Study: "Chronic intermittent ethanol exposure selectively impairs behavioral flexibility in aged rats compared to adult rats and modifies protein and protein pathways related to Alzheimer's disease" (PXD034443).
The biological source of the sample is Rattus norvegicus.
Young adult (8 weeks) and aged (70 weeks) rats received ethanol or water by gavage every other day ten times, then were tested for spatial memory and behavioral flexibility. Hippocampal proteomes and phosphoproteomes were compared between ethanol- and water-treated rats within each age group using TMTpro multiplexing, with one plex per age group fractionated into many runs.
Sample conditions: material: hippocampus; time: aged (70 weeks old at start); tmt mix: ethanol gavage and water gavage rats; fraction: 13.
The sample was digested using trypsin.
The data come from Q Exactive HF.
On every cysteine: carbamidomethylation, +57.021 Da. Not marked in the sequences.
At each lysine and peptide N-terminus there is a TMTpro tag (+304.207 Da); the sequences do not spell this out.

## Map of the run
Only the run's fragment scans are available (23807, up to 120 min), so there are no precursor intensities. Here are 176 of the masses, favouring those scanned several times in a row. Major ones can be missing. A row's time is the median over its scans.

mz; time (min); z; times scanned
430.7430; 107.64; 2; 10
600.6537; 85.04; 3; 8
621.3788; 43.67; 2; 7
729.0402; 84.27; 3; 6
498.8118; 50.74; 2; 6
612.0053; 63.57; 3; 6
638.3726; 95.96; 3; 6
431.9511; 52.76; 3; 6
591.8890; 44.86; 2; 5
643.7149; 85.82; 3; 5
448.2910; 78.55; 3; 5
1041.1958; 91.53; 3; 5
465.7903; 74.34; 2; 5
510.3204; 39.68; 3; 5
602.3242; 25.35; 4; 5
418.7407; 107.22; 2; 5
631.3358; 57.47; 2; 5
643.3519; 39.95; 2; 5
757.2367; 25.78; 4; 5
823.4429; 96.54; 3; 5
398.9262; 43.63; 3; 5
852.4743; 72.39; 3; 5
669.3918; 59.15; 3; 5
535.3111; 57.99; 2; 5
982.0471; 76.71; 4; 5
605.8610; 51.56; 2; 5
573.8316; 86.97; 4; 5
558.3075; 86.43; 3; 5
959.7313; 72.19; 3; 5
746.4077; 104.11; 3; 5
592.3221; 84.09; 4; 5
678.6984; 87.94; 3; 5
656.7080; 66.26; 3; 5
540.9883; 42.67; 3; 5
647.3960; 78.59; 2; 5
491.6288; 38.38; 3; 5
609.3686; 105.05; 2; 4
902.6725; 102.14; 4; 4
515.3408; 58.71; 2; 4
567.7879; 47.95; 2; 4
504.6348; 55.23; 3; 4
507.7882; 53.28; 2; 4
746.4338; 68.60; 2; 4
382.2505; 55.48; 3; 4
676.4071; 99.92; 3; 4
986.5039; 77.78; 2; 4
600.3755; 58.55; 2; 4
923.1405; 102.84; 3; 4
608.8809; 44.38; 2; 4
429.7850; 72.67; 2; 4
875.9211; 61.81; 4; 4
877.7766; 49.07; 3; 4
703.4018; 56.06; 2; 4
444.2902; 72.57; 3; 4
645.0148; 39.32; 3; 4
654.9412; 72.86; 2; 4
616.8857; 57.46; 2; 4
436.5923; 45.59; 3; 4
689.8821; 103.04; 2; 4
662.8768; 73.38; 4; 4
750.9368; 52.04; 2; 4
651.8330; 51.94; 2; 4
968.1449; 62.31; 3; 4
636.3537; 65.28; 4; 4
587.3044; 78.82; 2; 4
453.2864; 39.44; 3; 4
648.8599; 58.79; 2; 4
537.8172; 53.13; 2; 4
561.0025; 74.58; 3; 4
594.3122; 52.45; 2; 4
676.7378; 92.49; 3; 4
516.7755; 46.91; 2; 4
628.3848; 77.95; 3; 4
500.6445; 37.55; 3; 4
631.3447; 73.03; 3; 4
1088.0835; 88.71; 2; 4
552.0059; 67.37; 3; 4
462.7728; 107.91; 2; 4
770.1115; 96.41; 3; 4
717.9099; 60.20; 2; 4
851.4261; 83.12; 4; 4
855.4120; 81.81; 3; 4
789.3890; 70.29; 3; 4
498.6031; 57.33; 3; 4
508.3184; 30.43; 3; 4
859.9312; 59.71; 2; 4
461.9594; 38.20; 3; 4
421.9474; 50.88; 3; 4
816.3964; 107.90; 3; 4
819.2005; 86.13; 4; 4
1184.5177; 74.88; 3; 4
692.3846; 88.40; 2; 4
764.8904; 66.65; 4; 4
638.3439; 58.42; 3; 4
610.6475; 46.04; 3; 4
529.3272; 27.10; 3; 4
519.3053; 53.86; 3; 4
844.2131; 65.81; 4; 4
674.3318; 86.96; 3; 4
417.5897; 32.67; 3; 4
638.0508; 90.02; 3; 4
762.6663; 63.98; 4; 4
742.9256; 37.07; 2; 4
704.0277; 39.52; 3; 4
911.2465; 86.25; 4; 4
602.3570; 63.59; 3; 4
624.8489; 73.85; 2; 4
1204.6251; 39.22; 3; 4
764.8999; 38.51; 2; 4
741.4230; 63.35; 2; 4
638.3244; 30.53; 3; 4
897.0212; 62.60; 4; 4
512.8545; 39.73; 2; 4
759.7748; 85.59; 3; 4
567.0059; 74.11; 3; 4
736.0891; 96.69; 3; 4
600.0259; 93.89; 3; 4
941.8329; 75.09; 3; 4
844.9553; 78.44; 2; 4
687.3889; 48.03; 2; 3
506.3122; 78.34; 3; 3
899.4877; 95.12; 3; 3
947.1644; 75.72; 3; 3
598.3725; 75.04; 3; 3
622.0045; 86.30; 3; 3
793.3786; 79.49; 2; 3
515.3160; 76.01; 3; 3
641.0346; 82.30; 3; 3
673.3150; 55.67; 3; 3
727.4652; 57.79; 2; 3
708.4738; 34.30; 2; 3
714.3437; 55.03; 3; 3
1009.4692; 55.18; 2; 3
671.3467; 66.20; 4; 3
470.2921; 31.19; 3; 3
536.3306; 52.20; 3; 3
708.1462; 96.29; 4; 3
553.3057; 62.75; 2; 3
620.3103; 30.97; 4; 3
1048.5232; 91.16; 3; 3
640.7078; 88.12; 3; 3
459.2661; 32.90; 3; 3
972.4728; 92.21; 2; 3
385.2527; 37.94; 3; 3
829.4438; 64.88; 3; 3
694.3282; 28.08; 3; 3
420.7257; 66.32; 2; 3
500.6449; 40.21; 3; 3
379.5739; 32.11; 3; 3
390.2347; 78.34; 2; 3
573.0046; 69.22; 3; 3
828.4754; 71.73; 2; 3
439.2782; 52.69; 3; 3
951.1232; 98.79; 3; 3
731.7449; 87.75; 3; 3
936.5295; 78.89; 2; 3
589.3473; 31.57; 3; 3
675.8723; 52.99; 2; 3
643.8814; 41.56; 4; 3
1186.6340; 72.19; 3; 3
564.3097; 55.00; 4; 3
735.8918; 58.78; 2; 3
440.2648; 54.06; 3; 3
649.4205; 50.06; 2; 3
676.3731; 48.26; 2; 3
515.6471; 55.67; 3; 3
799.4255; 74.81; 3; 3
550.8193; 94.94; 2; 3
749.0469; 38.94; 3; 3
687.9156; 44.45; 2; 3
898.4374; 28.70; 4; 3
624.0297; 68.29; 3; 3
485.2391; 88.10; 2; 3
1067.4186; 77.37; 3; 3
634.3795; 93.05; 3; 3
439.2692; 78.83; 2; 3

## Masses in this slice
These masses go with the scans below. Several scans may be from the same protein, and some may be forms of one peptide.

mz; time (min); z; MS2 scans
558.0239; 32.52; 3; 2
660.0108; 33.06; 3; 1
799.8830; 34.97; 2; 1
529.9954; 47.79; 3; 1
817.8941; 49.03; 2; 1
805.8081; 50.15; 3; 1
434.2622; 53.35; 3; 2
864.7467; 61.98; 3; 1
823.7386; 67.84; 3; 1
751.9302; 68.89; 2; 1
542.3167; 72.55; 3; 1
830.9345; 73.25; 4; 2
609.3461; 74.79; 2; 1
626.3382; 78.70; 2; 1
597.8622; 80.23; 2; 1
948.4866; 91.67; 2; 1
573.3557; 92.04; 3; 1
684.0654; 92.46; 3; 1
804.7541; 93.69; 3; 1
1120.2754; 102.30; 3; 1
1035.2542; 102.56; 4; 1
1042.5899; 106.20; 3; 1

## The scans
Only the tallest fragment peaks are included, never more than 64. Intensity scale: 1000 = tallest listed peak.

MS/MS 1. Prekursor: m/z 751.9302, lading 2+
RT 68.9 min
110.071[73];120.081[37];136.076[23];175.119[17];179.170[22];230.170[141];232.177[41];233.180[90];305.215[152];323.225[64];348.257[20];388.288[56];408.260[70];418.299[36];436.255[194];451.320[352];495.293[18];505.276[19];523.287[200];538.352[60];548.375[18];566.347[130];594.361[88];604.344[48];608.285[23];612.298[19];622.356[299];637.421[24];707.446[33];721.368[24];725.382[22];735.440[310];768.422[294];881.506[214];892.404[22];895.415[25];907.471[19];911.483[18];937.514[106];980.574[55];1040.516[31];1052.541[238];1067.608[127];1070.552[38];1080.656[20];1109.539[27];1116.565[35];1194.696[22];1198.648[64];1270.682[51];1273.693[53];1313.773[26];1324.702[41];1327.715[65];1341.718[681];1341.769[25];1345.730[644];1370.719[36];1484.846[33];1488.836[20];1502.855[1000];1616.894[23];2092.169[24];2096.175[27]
Top hit: IWM[Oxidation]VDSK
Est. probability: 0.50
Protein: Malic enzyme (Me3, A0A0G2K4C6), if the peptide is right
Fragment annotation: y1 = 451.320; y2 = 538.352; b1 = 418.299; b6 = 1052.541; precursor = 1502.855; cleaved tag = 305.215
Likely co-fragmented peptide: LKDDNFFQVSK, charge 3, m/z 751.77; its peaks: y3 = 637.421; b4 = 1080.656; b5 = 1194.696; b6 = 1341.769; b7 = 1488.836; b8 = 1616.894

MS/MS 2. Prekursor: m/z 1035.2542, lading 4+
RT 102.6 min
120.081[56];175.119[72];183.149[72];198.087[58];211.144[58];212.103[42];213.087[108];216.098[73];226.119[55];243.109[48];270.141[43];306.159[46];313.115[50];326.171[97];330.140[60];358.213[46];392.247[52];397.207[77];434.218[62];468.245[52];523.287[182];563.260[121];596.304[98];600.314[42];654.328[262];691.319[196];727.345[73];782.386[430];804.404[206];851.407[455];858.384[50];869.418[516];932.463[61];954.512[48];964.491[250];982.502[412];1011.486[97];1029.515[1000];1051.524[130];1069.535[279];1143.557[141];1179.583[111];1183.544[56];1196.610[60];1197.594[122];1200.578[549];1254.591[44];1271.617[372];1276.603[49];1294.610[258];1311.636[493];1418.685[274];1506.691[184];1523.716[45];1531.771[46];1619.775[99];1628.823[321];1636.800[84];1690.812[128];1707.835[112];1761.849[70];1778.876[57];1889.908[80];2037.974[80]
Top hit: SMMQSLSQNPDLAAQMMLNNPLFAGNPQLQEQMR
Est. probability: 0.99
Protein: Ubiquilin-1 (Ubqln1, Q9JJP9)
Fragment annotation: y1 = 175.119; y2 = 306.159; y3 = 434.218; y4 = 563.260; y5 = 691.319; y6 = 804.404; y7 = 932.463; y8 = 1029.515; y9 = 1143.557; y10 = 1200.578; y11 = 1271.617; y12 = 1418.685; y13 = 1531.771; y14 = 1628.823; b1 = 392.247; b2 = 523.287; b3 = 654.328; b4 = 782.386; b5 = 869.418; b6 = 982.502; b7 = 1069.535; b8 = 1197.594; b9 = 1311.636; b11 = 1523.716; b12 = 1636.800; b13 = 1707.835; b14 = 1778.876; b16 = 2037.974; y10-NH3 = 1183.544; y11-NH3 = 1254.591; b5-H2O = 851.407; b6-H2O = 964.491; b7-H2O = 1051.524; b8-H2O = 1179.583; b9-NH3 = 1294.610; b11-NH3 = 1506.691; b12-NH3 = 1619.775; b13-NH3 = 1690.812; b14-NH3 = 1761.849; b15-NH3 = 1889.908; a6 = 954.512; int PL-CO = 183.149; int QS-H2O = 198.087; int PL = 211.144; int NP = 212.103; int PD = 213.087; int QS = 216.098; int PQ = 226.119; int QN = 243.109; int PDL = 326.171; int SQN = 330.140; int PLF = 358.213; int PDLA = 397.207; int PDLAA = 468.245; int PQLQE = 596.304; int PLFAGN = 600.314; imm(F) = 120.081

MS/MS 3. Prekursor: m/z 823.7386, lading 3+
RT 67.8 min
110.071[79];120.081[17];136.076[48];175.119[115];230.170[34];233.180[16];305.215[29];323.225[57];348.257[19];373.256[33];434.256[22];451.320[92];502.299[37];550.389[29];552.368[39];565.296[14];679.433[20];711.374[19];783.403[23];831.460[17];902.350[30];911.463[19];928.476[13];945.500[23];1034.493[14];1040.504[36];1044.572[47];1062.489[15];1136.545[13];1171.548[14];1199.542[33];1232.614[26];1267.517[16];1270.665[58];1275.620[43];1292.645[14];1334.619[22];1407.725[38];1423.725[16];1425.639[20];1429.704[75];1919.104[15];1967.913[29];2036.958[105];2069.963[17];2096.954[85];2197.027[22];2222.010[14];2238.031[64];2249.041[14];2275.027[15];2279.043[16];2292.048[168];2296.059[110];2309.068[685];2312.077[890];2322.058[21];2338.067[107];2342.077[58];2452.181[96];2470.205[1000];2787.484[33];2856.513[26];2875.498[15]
Top hit: EMFAQEHPEVNSLEEVVR with a sodium ion in place of a proton (+21.982 Da) (unlocalised)
Est. probability: 0.40
Protein: Malic enzyme (Me3, A0A0G2K4C6), if the peptide is right
Fragment annotation: y1 = 175.119; y3 = 373.256; y4 = 502.299; y7 = 831.460; y8 = 945.500; y9 = 1044.572; y11 = 1270.665; y12 = 1407.725; b1 = 434.256; b2 = 565.296; b4 = 783.403; b5 = 911.463; b6 = 1062.489; b7 = 1199.542; b9 = 1425.639; b14 = 1967.913; b15 = 2096.954; y8-NH3 = 928.476; a6 = 1034.493; a7 = 1171.548; imm(H) = 110.071; imm(F) = 120.081; cleaved tag = 305.215

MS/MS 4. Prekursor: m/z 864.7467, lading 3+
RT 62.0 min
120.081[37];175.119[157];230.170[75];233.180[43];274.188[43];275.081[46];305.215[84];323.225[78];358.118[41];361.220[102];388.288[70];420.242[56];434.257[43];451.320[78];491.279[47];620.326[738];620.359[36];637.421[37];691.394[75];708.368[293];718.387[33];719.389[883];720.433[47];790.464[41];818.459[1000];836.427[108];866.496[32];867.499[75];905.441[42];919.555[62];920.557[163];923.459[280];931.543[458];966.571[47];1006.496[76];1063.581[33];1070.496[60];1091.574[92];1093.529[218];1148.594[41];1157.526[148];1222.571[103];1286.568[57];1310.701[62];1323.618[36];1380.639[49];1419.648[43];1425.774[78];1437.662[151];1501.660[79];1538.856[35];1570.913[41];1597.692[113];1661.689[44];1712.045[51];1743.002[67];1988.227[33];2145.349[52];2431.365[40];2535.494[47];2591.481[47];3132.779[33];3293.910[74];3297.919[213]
Top hit: DAEVVLCGGTESM[Oxidation]SQSPYSVR
Est. probability: 0.99
Protein: 3-ketoacyl-CoA thiolase, mitochondrial (Acaa2, P13437)
Fragment annotation: y1 = 175.119; y2 = 274.188; y3 = 361.220; y6 = 708.368; y7 = 836.427; y8 = 923.459; y9 = 1070.496; y10 = 1157.526; y11 = 1286.568; y14 = 1501.660; y15 = 1661.689; b1 = 420.242; b2 = 491.279; b3 = 620.326; b4 = 719.389; b5 = 818.459; b6 = 931.543; b7 = 1091.574; b8 = 1148.594; y8-H2O = 905.441; y9-CH4SO = 1006.496; y10-CH4SO = 1093.529; y11-CH4SO = 1222.571; y12-CH4SO = 1323.618; y13-CH4SO = 1380.639; y14-CH4SO = 1437.662; y15-CH4SO = 1597.692; a4 = 691.394; a5 = 790.464; a7 = 1063.581; int CGG = 275.081; cleaved tag = 305.215
Likely co-fragmented peptide: ESVVFVQTDKPVYKPGQSVK, charge 4, m/z 863.76; its peaks: y1 = 451.320; b3 = 620.359; y3 = 637.421; b5 = 866.496; y6 = 919.555

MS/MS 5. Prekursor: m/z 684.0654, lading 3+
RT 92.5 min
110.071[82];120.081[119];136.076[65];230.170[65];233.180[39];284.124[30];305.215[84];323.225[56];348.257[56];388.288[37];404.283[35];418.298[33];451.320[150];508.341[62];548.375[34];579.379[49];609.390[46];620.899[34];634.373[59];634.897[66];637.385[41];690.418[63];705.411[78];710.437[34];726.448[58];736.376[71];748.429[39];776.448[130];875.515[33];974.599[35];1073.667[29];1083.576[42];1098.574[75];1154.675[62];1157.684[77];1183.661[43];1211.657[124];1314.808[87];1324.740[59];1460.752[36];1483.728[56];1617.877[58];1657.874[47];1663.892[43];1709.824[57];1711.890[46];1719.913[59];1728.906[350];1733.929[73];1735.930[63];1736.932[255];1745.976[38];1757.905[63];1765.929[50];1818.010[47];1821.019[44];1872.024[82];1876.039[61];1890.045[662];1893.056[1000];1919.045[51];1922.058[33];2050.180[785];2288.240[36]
Top hit: no confident match

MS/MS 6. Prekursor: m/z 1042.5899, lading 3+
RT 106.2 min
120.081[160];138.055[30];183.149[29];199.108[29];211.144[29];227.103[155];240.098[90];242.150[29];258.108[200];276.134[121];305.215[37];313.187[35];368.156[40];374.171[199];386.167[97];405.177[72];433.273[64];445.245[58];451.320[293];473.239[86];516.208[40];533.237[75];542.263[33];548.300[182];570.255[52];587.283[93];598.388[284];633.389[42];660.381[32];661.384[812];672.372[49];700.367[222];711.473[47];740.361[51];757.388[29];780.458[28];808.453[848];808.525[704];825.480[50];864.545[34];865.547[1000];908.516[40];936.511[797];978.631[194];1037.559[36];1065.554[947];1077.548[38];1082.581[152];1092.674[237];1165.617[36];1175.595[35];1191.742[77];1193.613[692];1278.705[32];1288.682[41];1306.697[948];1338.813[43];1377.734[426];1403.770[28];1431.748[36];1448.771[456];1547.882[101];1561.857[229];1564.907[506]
Top hit: QDIFQEQLAAIPEFVNLGPLFK
Est. probability: 0.99
Protein: Coatomer subunit gamma-2 (Copg2, D4ABY2)
Fragment annotation: y1 = 451.320; y2 = 598.388; y3 = 711.473; y4 = 808.525; y5 = 865.547; y6 = 978.631; y7 = 1092.674; y8 = 1191.742; y9 = 1338.813; y11 = 1564.907; b1 = 433.273; b2 = 548.300; b3 = 661.384; b4 = 808.453; b5 = 936.511; b6 = 1065.554; b7 = 1193.613; b8 = 1306.697; b9 = 1377.734; b10 = 1448.771; b11 = 1561.857; y11-NH3 = 1547.882; b7-H2O = 1175.595; b8-H2O = 1288.682; b10-NH3 = 1431.748; a3 = 633.389; a4 = 780.458; a5 = 908.516; a6 = 1037.559; a7 = 1165.617; a8 = 1278.705; int IP-CO = 183.149; int PE-CO = 199.108; int IP = 211.144; int PE = 227.103; int QE-H2O = 240.098; int QL = 242.150; int QE = 258.108; int FQ = 276.134; int QLA = 313.187; int QEQ-H2O = 368.156; int PEF = 374.171; int QEQ = 386.167; int FQE = 405.177; int PEFV = 473.239; int FQEQ = 533.237; int PEFVN = 587.283; int PEFVNL = 700.367; imm(F) = 120.081; cleaved tag = 305.215

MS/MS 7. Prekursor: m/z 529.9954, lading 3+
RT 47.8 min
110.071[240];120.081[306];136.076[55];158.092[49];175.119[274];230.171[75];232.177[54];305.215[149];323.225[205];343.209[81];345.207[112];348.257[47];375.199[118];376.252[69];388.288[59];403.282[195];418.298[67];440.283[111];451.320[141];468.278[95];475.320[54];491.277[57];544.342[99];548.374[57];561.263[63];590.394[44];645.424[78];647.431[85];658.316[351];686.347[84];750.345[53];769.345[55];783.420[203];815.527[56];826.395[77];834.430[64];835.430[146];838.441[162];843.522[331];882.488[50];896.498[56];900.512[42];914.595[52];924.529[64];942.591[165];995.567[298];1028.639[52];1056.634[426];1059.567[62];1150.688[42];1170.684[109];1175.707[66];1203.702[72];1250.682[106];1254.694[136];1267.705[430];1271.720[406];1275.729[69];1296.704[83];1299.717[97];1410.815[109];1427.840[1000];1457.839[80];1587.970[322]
Top hit: ISYDVVKR
Est. probability: 0.90
Protein: Coatomer subunit gamma-2 (Copg2, D4ABY2)
Fragment annotation: y1 = 175.119; y4++ = 403.282; y7 = 1170.684; b1 = 418.298; b4 = 783.420; b5 = 882.488; y1-NH3 = 158.092; y2-NH3 = 590.394; precursor = 1587.970; imm(Y) = 136.076; cleaved tag = 305.215

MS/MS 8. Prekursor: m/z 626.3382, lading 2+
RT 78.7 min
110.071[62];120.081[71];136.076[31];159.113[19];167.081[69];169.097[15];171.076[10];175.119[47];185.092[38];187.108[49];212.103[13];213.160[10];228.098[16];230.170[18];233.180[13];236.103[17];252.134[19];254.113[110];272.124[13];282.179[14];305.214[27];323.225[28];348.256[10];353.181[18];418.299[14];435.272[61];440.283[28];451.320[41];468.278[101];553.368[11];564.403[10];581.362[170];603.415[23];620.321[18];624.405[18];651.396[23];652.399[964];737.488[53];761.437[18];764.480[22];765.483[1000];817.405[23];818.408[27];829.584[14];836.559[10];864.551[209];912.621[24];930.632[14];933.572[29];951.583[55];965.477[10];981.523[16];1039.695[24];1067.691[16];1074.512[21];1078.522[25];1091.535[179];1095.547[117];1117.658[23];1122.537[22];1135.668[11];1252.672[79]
Top hit: YFSDFLR
Est. probability: 0.70
Protein: Regulator of G-protein signaling 12 (Rgs12, O08774), if the peptide is right
Fragment annotation: y1 = 175.119; y3 = 435.272; b1 = 468.278; b4 = 817.405; a1 = 440.283; imm(F) = 120.081; imm(Y) = 136.076; cleaved tag = 305.214

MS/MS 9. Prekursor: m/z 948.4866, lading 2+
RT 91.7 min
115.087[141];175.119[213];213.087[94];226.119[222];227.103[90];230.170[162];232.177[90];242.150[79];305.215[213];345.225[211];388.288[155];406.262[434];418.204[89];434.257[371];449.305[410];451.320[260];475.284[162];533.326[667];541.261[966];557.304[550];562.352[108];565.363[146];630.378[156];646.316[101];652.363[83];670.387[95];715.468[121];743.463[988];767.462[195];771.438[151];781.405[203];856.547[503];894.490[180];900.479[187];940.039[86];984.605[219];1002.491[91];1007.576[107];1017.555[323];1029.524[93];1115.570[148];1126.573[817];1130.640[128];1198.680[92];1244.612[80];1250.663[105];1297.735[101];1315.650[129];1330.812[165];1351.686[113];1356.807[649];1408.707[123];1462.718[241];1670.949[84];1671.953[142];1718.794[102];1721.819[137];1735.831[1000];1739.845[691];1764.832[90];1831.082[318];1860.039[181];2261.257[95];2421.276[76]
Top hit: EFAELLNEVENER
Est. probability: 0.99
Protein: Oligophrenin-1 (Ophn1, P0CAX5)
Fragment annotation: y1 = 175.119; y3 = 418.204; y5 = 646.316; y8 = 1002.491; y9 = 1115.570; y10 = 1244.612; y11 = 1315.650; y12 = 1462.718; b1 = 434.257; b3 = 652.363; b4 = 781.405; b5 = 894.490; b6 = 1007.576; b8 = 1250.663; a1 = 406.262; cleaved tag = 305.215

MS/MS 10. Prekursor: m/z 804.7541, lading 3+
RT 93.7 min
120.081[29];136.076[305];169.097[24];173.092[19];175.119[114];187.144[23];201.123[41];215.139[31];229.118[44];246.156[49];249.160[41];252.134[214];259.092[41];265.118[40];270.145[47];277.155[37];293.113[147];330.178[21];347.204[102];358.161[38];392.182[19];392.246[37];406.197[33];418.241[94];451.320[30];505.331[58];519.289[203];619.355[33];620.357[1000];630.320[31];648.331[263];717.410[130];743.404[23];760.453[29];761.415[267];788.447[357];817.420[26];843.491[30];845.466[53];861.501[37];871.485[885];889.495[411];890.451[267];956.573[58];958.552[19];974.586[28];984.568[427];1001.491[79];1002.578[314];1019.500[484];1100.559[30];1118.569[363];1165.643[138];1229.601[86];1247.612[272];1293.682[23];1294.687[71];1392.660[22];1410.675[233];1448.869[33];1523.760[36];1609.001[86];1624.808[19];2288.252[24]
Top hit: SLDPATLYEVEELETATAR
Est. probability: 0.99
Protein: RBR-type E3 ubiquitin transferase (Rnf31, E9PU29)
Fragment annotation: y1 = 175.119; y2 = 246.156; y3 = 347.204; y4 = 418.241; y5 = 519.289; y6 = 648.331; y7 = 761.415; y8 = 890.451; y9 = 1019.500; y10 = 1118.569; y11 = 1247.612; y12 = 1410.675; y13 = 1523.760; y14 = 1624.808; b1 = 392.246; b2 = 505.331; b3 = 620.357; b4 = 717.410; b5 = 788.447; b6 = 889.495; b7 = 1002.578; b8 = 1165.643; b9 = 1294.687; y3-NH3 = 330.178; y6-H2O = 630.320; y7-H2O = 743.404; y9-H2O = 1001.491; y10-H2O = 1100.559; y11-H2O = 1229.601; y12-H2O = 1392.660; b6-H2O = 871.485; b7-H2O = 984.568; a5 = 760.453; a6 = 861.501; a7 = 974.586; int PA = 169.097; int AT = 173.092; int TL-CO = 187.144; int LD-CO = 201.123; int TL = 215.139; int LD = 229.118; int LY-CO = 249.160; int PAT-H2O = 252.134; int EE = 259.092; int YE-CO = 265.118; int PAT = 270.145; int LY = 277.155; int YE = 293.113; int EVE = 358.161; int YEV = 392.182; int LYE = 406.197; imm(Y) = 136.076

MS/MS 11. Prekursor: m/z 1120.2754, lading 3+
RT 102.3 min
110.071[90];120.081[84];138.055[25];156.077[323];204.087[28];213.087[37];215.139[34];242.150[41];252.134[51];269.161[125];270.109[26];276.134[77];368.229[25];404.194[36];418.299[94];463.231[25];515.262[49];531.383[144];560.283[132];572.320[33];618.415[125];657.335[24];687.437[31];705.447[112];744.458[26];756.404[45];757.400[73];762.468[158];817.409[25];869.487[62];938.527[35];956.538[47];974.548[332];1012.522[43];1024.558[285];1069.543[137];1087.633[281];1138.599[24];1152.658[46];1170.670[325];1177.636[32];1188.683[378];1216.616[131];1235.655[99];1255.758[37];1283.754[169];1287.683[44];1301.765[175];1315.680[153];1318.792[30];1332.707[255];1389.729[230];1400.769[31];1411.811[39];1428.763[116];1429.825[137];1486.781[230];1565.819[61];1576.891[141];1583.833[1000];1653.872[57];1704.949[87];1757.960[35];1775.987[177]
Top hit: LLSSGPDLTLQFQAPPGPPNPGLGQGFVLH
Est. probability: 0.99
Protein: Seizure 6-like protein 2 (Sez6l2, A6I9J3)
Fragment annotation: y1 = 156.077; y2 = 269.161; y3 = 368.229; y5 = 572.320; y7 = 757.400; y10 = 1024.558; y11 = 1138.599; y12 = 1235.655; y13 = 1332.707; y14 = 1389.729; y15 = 1486.781; y16 = 1583.833; b1 = 418.299; b2 = 531.383; b3 = 618.415; b4 = 705.447; b5 = 762.468; b7 = 974.548; b8 = 1087.633; b9 = 1188.683; b10 = 1301.765; b11 = 1429.825; b12 = 1576.891; b13 = 1704.949; b14 = 1775.987; y13-NH3 = 1315.680; b4-H2O = 687.437; b5-H2O = 744.458; b7-H2O = 956.538; b9-H2O = 1170.670; b10-H2O = 1283.754; b11-H2O = 1411.811; int PD = 213.087; int LT = 215.139; int LQ = 242.150; int PPG = 252.134; int GPD = 270.109; int QF = 276.134; int QFQ = 404.194; int PGPPN = 463.231; int PPGPPN = 560.283; imm(H) = 110.071; imm(F) = 120.081

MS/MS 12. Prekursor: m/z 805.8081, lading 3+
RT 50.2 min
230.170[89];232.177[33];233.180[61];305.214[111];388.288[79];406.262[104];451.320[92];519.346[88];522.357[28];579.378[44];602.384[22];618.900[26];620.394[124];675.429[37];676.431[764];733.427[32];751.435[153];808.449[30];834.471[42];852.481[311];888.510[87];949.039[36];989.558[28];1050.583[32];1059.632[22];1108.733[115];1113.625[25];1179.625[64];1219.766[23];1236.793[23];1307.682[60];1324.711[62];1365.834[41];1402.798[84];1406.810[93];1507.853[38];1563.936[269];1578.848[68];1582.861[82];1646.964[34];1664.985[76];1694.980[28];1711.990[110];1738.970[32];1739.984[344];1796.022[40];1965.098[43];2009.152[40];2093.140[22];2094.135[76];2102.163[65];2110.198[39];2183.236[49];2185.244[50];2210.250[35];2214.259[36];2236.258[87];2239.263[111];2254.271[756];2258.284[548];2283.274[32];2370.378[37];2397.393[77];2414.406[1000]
Top hit: TLTMTPTEQKPGAK
Est. probability: 0.99
Protein: Oligophrenin-1 (Ophn1, P0CAX5)
Fragment annotation: y1 = 451.320; y2 = 522.357; y3 = 579.378; y4 = 676.431; y5 = 1108.733; y6 = 1236.793; y6++ = 618.900; y7 = 1365.834; y9 = 1563.936; y10 = 1664.985; y11 = 1796.022; y12++ = 949.039; b1 = 406.262; b2 = 519.346; b3 = 620.394; b4 = 751.435; b5 = 852.481; b7 = 1050.583; b8 = 1179.625; b9 = 1307.682; b10 = 1739.984; b13 = 1965.098; y6-NH3 = 1219.766; y10-H2O = 1646.964; b3-H2O = 602.384; b4-H2O = 733.427; b5-H2O = 834.471; a10 = 1711.990; int PTEQK = 888.510; cleaved tag = 305.214

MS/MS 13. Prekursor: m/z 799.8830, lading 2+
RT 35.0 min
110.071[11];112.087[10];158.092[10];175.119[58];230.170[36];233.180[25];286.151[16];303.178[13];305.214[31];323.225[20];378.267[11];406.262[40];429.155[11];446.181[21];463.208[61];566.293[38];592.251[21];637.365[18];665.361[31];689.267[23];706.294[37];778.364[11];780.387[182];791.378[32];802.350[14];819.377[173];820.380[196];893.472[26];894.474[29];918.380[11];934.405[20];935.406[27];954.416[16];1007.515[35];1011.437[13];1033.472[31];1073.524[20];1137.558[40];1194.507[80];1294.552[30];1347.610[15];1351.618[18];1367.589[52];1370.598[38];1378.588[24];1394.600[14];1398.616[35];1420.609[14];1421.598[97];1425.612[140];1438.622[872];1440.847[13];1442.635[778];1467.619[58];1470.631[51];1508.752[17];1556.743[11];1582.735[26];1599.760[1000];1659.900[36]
Top hit: TCVDINECQR
Est. probability: 0.99
Protein: Fibulin-1 (Fbln1, D3ZQ25)
Fragment annotation: y1 = 175.119; y2 = 303.178; y3 = 463.208; y4 = 592.251; y5 = 706.294; y6 = 819.377; y7 = 934.405; y8 = 1033.472; b1 = 406.262; b2 = 566.293; b3 = 665.361; b4 = 780.387; b5 = 893.472; b6 = 1007.515; y1-NH3 = 158.092; y2-NH3 = 286.151; y3-NH3 = 446.181; y5-NH3 = 689.267; y6-NH3 = 802.350; a1 = 378.267; a3 = 637.365; imm(R-NH3) = 112.087; cleaved tag = 305.214; b5 13C = 894.474

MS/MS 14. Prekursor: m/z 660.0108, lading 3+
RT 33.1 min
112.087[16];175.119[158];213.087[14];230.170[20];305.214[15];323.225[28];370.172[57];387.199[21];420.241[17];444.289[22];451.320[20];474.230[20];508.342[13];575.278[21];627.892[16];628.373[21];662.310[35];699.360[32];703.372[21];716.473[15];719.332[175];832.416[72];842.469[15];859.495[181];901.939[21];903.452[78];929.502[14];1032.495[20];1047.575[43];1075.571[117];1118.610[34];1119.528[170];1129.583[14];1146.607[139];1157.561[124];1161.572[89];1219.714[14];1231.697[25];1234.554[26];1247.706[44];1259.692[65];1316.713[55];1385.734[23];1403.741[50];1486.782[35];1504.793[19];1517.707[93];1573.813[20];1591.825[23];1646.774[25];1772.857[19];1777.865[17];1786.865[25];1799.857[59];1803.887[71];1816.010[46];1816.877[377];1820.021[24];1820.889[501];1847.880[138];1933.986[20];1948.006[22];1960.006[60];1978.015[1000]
Top hit: RPSVDSEALGSTSPDR
Est. probability: 0.99
Protein: Rho guanine nucleotide exchange factor 17 (Arhgef17, A0A0G2JXT9)
Fragment annotation: y1 = 175.119; y3 = 387.199; y4 = 474.230; y5 = 575.278; y6 = 662.310; y7 = 719.332; y8 = 832.416; y9 = 903.452; y10 = 1032.495; y11 = 1119.528; y12 = 1234.554; y15 = 1517.707; b5 = 859.495; b7 = 1075.571; b8 = 1146.607; b9 = 1259.692; b10 = 1316.713; b11 = 1403.741; b12 = 1504.793; b13 = 1591.825; y3-NH3 = 370.172; b3-NH3 = 628.373; b5-NH3 = 842.469; b6-NH3 = 929.502; b8-NH3 = 1129.583; b11-H2O = 1385.734; b12-H2O = 1486.782; b13-H2O = 1573.813; b15-NH3 = 1786.865; a7 = 1047.575; a8 = 1118.610; a9 = 1231.697; precursor = 1978.015; imm(R-NH3) = 112.087; cleaved tag = 305.214

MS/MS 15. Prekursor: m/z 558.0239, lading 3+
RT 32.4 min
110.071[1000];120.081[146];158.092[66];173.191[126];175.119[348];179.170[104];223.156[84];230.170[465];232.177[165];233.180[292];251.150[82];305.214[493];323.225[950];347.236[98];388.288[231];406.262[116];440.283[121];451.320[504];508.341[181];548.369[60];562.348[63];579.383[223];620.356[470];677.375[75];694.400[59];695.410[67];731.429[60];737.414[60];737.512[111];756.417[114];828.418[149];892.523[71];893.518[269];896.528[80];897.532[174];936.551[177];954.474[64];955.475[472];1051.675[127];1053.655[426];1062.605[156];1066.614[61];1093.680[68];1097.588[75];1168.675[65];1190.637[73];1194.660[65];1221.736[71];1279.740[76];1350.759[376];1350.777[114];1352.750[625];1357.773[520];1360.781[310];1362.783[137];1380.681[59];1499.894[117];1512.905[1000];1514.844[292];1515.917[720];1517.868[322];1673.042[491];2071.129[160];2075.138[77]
Top hit: KLQDAGK
Est. probability: 0.90
Protein: RCG22566 (rCG_22566, A6INU6)
Fragment annotation: y1 = 451.320; y2 = 508.341; y3 = 579.383; y4 = 694.400; b1 = 737.512; b4 = 1093.680; b6 = 1221.736; y3-NH3 = 562.348; y4-NH3 = 677.375; cleaved tag = 305.214

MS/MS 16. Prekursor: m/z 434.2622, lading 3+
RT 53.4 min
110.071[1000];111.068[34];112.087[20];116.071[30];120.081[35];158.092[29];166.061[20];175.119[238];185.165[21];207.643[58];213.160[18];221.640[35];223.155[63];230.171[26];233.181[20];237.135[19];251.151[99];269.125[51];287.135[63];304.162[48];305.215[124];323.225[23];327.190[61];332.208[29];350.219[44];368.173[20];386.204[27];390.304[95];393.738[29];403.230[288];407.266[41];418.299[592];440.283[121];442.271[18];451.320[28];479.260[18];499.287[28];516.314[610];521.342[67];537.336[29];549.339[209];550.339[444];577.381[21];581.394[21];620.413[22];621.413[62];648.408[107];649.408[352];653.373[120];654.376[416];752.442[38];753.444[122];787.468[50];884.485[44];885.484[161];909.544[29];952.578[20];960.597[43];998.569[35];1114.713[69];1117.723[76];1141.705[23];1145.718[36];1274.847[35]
Top hit: LMVHLVER
Est. probability: 0.99
Protein: non-specific serine/threonine protein kinase (Stk25, A0A8I5ZQ80)
Fragment annotation: y1 = 175.119; y2 = 304.162; y3 = 403.230; y4 = 516.314; y5 = 653.373; y5++ = 327.190; y6 = 752.442; b1 = 418.299; b2 = 549.339; b3 = 648.408; y1-NH3 = 158.092; y2-NH3 = 287.135; y3-NH3 = 386.204; y4-NH3 = 499.287; a1 = 390.304; a2 = 521.342; a3 = 620.413; int LV-CO = 185.165; int LV = 213.160; int HL-CO = 223.155; int VH = 237.135; int HL = 251.151; int VHL = 350.219; int MVH = 368.173; int HLVE = 479.260; imm(H) = 110.071; imm(R-NH3) = 112.087; cleaved tag = 305.215

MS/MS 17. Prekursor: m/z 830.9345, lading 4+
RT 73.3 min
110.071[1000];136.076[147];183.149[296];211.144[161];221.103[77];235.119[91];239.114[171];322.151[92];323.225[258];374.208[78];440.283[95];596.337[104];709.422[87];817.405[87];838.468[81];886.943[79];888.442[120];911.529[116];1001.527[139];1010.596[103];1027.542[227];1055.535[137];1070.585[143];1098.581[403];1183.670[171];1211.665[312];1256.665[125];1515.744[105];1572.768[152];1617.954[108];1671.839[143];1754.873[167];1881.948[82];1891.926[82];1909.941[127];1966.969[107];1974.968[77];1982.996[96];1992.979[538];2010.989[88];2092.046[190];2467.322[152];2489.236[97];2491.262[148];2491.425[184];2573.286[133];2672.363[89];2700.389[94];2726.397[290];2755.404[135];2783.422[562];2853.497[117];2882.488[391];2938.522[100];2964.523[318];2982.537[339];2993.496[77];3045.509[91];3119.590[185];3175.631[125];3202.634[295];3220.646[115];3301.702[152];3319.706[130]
Top hit: unassigned

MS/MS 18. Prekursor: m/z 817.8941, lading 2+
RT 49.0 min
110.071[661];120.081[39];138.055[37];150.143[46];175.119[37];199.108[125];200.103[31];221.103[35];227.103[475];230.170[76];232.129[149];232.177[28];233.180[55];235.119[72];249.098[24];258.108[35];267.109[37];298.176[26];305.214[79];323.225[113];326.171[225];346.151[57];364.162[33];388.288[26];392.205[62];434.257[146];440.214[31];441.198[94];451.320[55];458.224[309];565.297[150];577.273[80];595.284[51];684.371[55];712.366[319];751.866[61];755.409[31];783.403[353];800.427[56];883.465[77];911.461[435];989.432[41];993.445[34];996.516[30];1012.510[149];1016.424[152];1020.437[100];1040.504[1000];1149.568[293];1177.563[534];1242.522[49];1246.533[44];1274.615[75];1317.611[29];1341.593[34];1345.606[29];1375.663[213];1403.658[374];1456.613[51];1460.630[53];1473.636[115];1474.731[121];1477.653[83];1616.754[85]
Top hit: EMFAQEHPEVN
Est. probability: 0.99
Protein: Malic enzyme (Me3, A0A0G2K4C6)
Fragment annotation: y2 = 232.129; y4 = 458.224; y5 = 595.284; b1 = 434.257; b2 = 565.297; b3 = 712.366; b4 = 783.403; b5 = 911.461; b6 = 1040.504; b7 = 1177.563; b8 = 1274.615; b9 = 1403.658; b10++ = 751.866; y4-H2O = 440.214; y4-NH3 = 441.198; y5-H2O = 577.273; a3 = 684.371; a4 = 755.409; a5 = 883.465; a6 = 1012.510; a7 = 1149.568; a9 = 1375.663; int PE-CO = 199.108; int AQ = 200.103; int PE = 227.103; int HP = 235.119; int EH-H2O = 249.098; int QE = 258.108; int EH = 267.109; int PEV = 326.171; int EHP-H2O = 346.151; int EHP = 364.162; imm(H) = 110.071; imm(F) = 120.081; cleaved tag = 305.214

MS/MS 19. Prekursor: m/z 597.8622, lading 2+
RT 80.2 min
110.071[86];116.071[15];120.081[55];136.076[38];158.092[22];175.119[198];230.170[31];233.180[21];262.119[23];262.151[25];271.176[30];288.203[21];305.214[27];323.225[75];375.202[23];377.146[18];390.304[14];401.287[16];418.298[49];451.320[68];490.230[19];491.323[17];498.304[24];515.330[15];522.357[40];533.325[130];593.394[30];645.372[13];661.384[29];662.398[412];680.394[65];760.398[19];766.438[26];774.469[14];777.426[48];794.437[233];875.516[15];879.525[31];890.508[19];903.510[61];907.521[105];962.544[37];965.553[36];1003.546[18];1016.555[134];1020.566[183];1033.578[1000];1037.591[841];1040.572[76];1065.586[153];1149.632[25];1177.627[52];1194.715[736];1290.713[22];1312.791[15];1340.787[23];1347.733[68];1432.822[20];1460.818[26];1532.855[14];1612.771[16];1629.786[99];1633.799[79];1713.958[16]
Top hit: LDFNLIR
Est. probability: 0.99
Protein: Bifunctional purine biosynthesis protein ATIC (Atic, O35567)
Fragment annotation: y1 = 175.119; y2 = 288.203; y3 = 401.287; y4 = 515.330; y5 = 662.398; y6 = 777.426; b1 = 418.298; b2 = 533.325; b3 = 680.394; b4 = 794.437; b5 = 907.521; y1-NH3 = 158.092; y2-NH3 = 271.176; y4-NH3 = 498.304; y5-NH3 = 645.372; y6-NH3 = 760.398; a1 = 390.304; a4 = 766.438; a5 = 879.525; precursor = 1194.715; int FNL = 375.202; int DFN = 377.146; int DFNL = 490.230; imm(F) = 120.081; cleaved tag = 305.214

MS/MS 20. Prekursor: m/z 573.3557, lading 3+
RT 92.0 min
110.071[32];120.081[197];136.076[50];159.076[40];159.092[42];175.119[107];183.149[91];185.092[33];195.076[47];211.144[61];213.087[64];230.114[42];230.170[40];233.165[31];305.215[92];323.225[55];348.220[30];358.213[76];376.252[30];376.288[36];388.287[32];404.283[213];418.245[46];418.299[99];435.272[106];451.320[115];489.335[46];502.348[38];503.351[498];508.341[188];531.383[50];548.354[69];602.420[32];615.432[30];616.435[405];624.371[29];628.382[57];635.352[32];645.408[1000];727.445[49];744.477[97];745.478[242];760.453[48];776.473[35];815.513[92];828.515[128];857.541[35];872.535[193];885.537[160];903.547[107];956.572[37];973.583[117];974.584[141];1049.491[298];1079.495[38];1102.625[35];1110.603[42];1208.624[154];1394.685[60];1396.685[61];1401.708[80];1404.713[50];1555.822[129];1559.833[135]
Top hit: VVIETGAVPIFIR
Est. probability: 0.99
Protein: Importin subunit alpha-6 (Kpna5, Q56R16)
Fragment annotation: y1 = 175.119; y3 = 435.272; y4 = 548.354; y5 = 645.408; y6 = 744.477; y7 = 815.513; y8 = 872.535; y9 = 973.583; y10 = 1102.625; b1 = 404.283; b2 = 503.351; b3 = 616.435; b4 = 745.478; b6 = 903.547; b7 = 974.584; y3-NH3 = 418.245; y5-NH3 = 628.382; y6-NH3 = 727.445; b5-H2O = 828.515; b6-H2O = 885.537; b7-H2O = 956.572; a1 = 376.288; int TG = 159.076; int PI-CO = 183.149; int PI = 211.144; int TGA = 230.114; int PIF = 358.213; imm(F) = 120.081; cleaved tag = 305.215

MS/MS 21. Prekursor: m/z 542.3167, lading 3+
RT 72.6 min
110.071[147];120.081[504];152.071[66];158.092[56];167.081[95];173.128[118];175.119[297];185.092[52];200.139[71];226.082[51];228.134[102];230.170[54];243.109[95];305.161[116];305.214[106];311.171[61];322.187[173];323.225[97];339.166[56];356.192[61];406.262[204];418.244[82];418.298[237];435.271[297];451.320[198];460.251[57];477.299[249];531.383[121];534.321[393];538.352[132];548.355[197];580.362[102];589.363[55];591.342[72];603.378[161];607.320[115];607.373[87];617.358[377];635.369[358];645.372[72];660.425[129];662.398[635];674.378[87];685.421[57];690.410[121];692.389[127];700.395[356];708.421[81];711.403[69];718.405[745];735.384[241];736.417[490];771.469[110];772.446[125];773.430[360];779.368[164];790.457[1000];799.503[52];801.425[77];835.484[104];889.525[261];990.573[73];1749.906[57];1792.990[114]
Top hit: TAGTTVQNILFR
Est. probability: 0.99
Protein: Galactose-3-O-sulfotransferase 3 (Gal3st3, F7F952)
Fragment annotation: y1 = 175.119; y2 = 322.187; y3 = 435.271; y4 = 548.355; y5 = 662.398; y6 = 790.457; y7 = 889.525; y8 = 990.573; b1 = 406.262; b2 = 477.299; b3 = 534.321; b4 = 635.369; b5 = 736.417; b6 = 835.484; y1-NH3 = 158.092; y2-NH3 = 305.161; y3-NH3 = 418.244; y5-NH3 = 645.372; y6-NH3 = 773.430; b4-H2O = 617.358; b5-H2O = 718.405; a4 = 607.373; a5 = 708.421; int VQ-CO = 200.139; int VQ = 228.134; int QN = 243.109; int QNI = 356.192; imm(F) = 120.081; cleaved tag = 305.214
Likely co-fragmented peptide: LSDDIGDFGEVR, charge 3, m/z 542.95; its peaks: y4 = 460.251; y5 = 607.320; b4 = 735.384; y7 = 779.368

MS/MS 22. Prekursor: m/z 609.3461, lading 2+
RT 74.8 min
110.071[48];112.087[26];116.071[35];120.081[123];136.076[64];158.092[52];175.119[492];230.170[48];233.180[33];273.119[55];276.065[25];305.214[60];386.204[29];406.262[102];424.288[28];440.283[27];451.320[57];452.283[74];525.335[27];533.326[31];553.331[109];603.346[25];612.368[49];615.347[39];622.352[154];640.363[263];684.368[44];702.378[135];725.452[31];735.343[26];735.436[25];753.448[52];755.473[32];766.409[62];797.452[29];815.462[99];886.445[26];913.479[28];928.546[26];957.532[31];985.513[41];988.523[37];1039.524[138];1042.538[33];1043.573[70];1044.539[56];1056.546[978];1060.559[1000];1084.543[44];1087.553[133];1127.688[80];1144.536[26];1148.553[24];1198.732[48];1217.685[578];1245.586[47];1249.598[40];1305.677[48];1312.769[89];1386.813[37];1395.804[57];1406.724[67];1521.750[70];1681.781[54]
Top hit: FYSLLDR
Est. probability: 0.99
Protein: Oligophrenin-1 (Ophn1, P0CAX5)
Fragment annotation: y1 = 175.119; y5 = 603.346; y6 = 766.409; b1 = 452.283; b2 = 615.347; b3 = 702.378; b4 = 815.462; b5 = 928.546; b6 = 1043.573; y1-NH3 = 158.092; y2-NH3 = 273.119; y3-NH3 = 386.204; b3-H2O = 684.368; b4-H2O = 797.452; a1 = 424.288; precursor = 1217.685; imm(R-NH3) = 112.087; imm(F) = 120.081; imm(Y) = 136.076; cleaved tag = 305.214

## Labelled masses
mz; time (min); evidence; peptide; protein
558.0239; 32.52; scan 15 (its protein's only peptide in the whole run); KLQDAGK; RCG22566 (A6INU6) (rests on one peptide)
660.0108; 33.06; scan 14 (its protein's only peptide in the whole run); RPSVDSEALGSTSPDR; Arhgef17 (rests on one peptide)
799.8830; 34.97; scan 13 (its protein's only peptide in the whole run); TCVDINECQR; Fbln1 (rests on one peptide)
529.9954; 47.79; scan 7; ISYDVVKR; Copg2
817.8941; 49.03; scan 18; EMFAQEHPEVN; Me3
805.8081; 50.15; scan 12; TLTMTPTEQKPGAK; Ophn1
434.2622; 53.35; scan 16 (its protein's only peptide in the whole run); LMVHLVER; Stk25 (rests on one peptide)
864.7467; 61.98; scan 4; DAEVVLCGGTESM[Oxidation]SQSPYSVR; Acaa2
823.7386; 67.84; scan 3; EMFAQEHPEVNSLEEVVR with a sodium ion in place of a proton (+21.982 Da); the site is not settled (only a guess); Me3, if the peptide is right
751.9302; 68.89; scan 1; IWM[Oxidation]VDSK (only a guess); Me3, if the peptide is right
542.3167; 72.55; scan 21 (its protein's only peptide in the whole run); TAGTTVQNILFR; Gal3st3 (rests on one peptide)
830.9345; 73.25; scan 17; no label; -
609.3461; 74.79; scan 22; FYSLLDR; Ophn1
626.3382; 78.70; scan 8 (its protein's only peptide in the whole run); YFSDFLR (uncertain); Rgs12, if the peptide is right (rests on one peptide)
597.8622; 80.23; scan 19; LDFNLIR; Atic
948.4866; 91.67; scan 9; EFAELLNEVENER; Ophn1
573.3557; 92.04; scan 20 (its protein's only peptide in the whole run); VVIETGAVPIFIR; Kpna5 (rests on one peptide)
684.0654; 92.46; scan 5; no label; -
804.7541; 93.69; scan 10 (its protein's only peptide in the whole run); SLDPATLYEVEELETATAR; Rnf31 (rests on one peptide)
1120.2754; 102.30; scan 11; LLSSGPDLTLQFQAPPGPPNPGLGQGFVLH; Sez6l2
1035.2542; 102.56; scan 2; SMMQSLSQNPDLAAQMMLNNPLFAGNPQLQEQMR; Ubqln1
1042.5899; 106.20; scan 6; QDIFQEQLAAIPEFVNLGPLFK; Copg2

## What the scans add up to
- Scans 6 and 7: 2 peptides of Coatomer subunit gamma-2 (Copg2, D4ABY2). These scans cover residues 169-176 and 607-628 of its 715 residues.
- Scans 9, 12 and 22: 3 peptides of Oligophrenin-1 (Ophn1, P0CAX5). These scans cover residues 89-101, 141-147 and 297-310 of its 802 residues.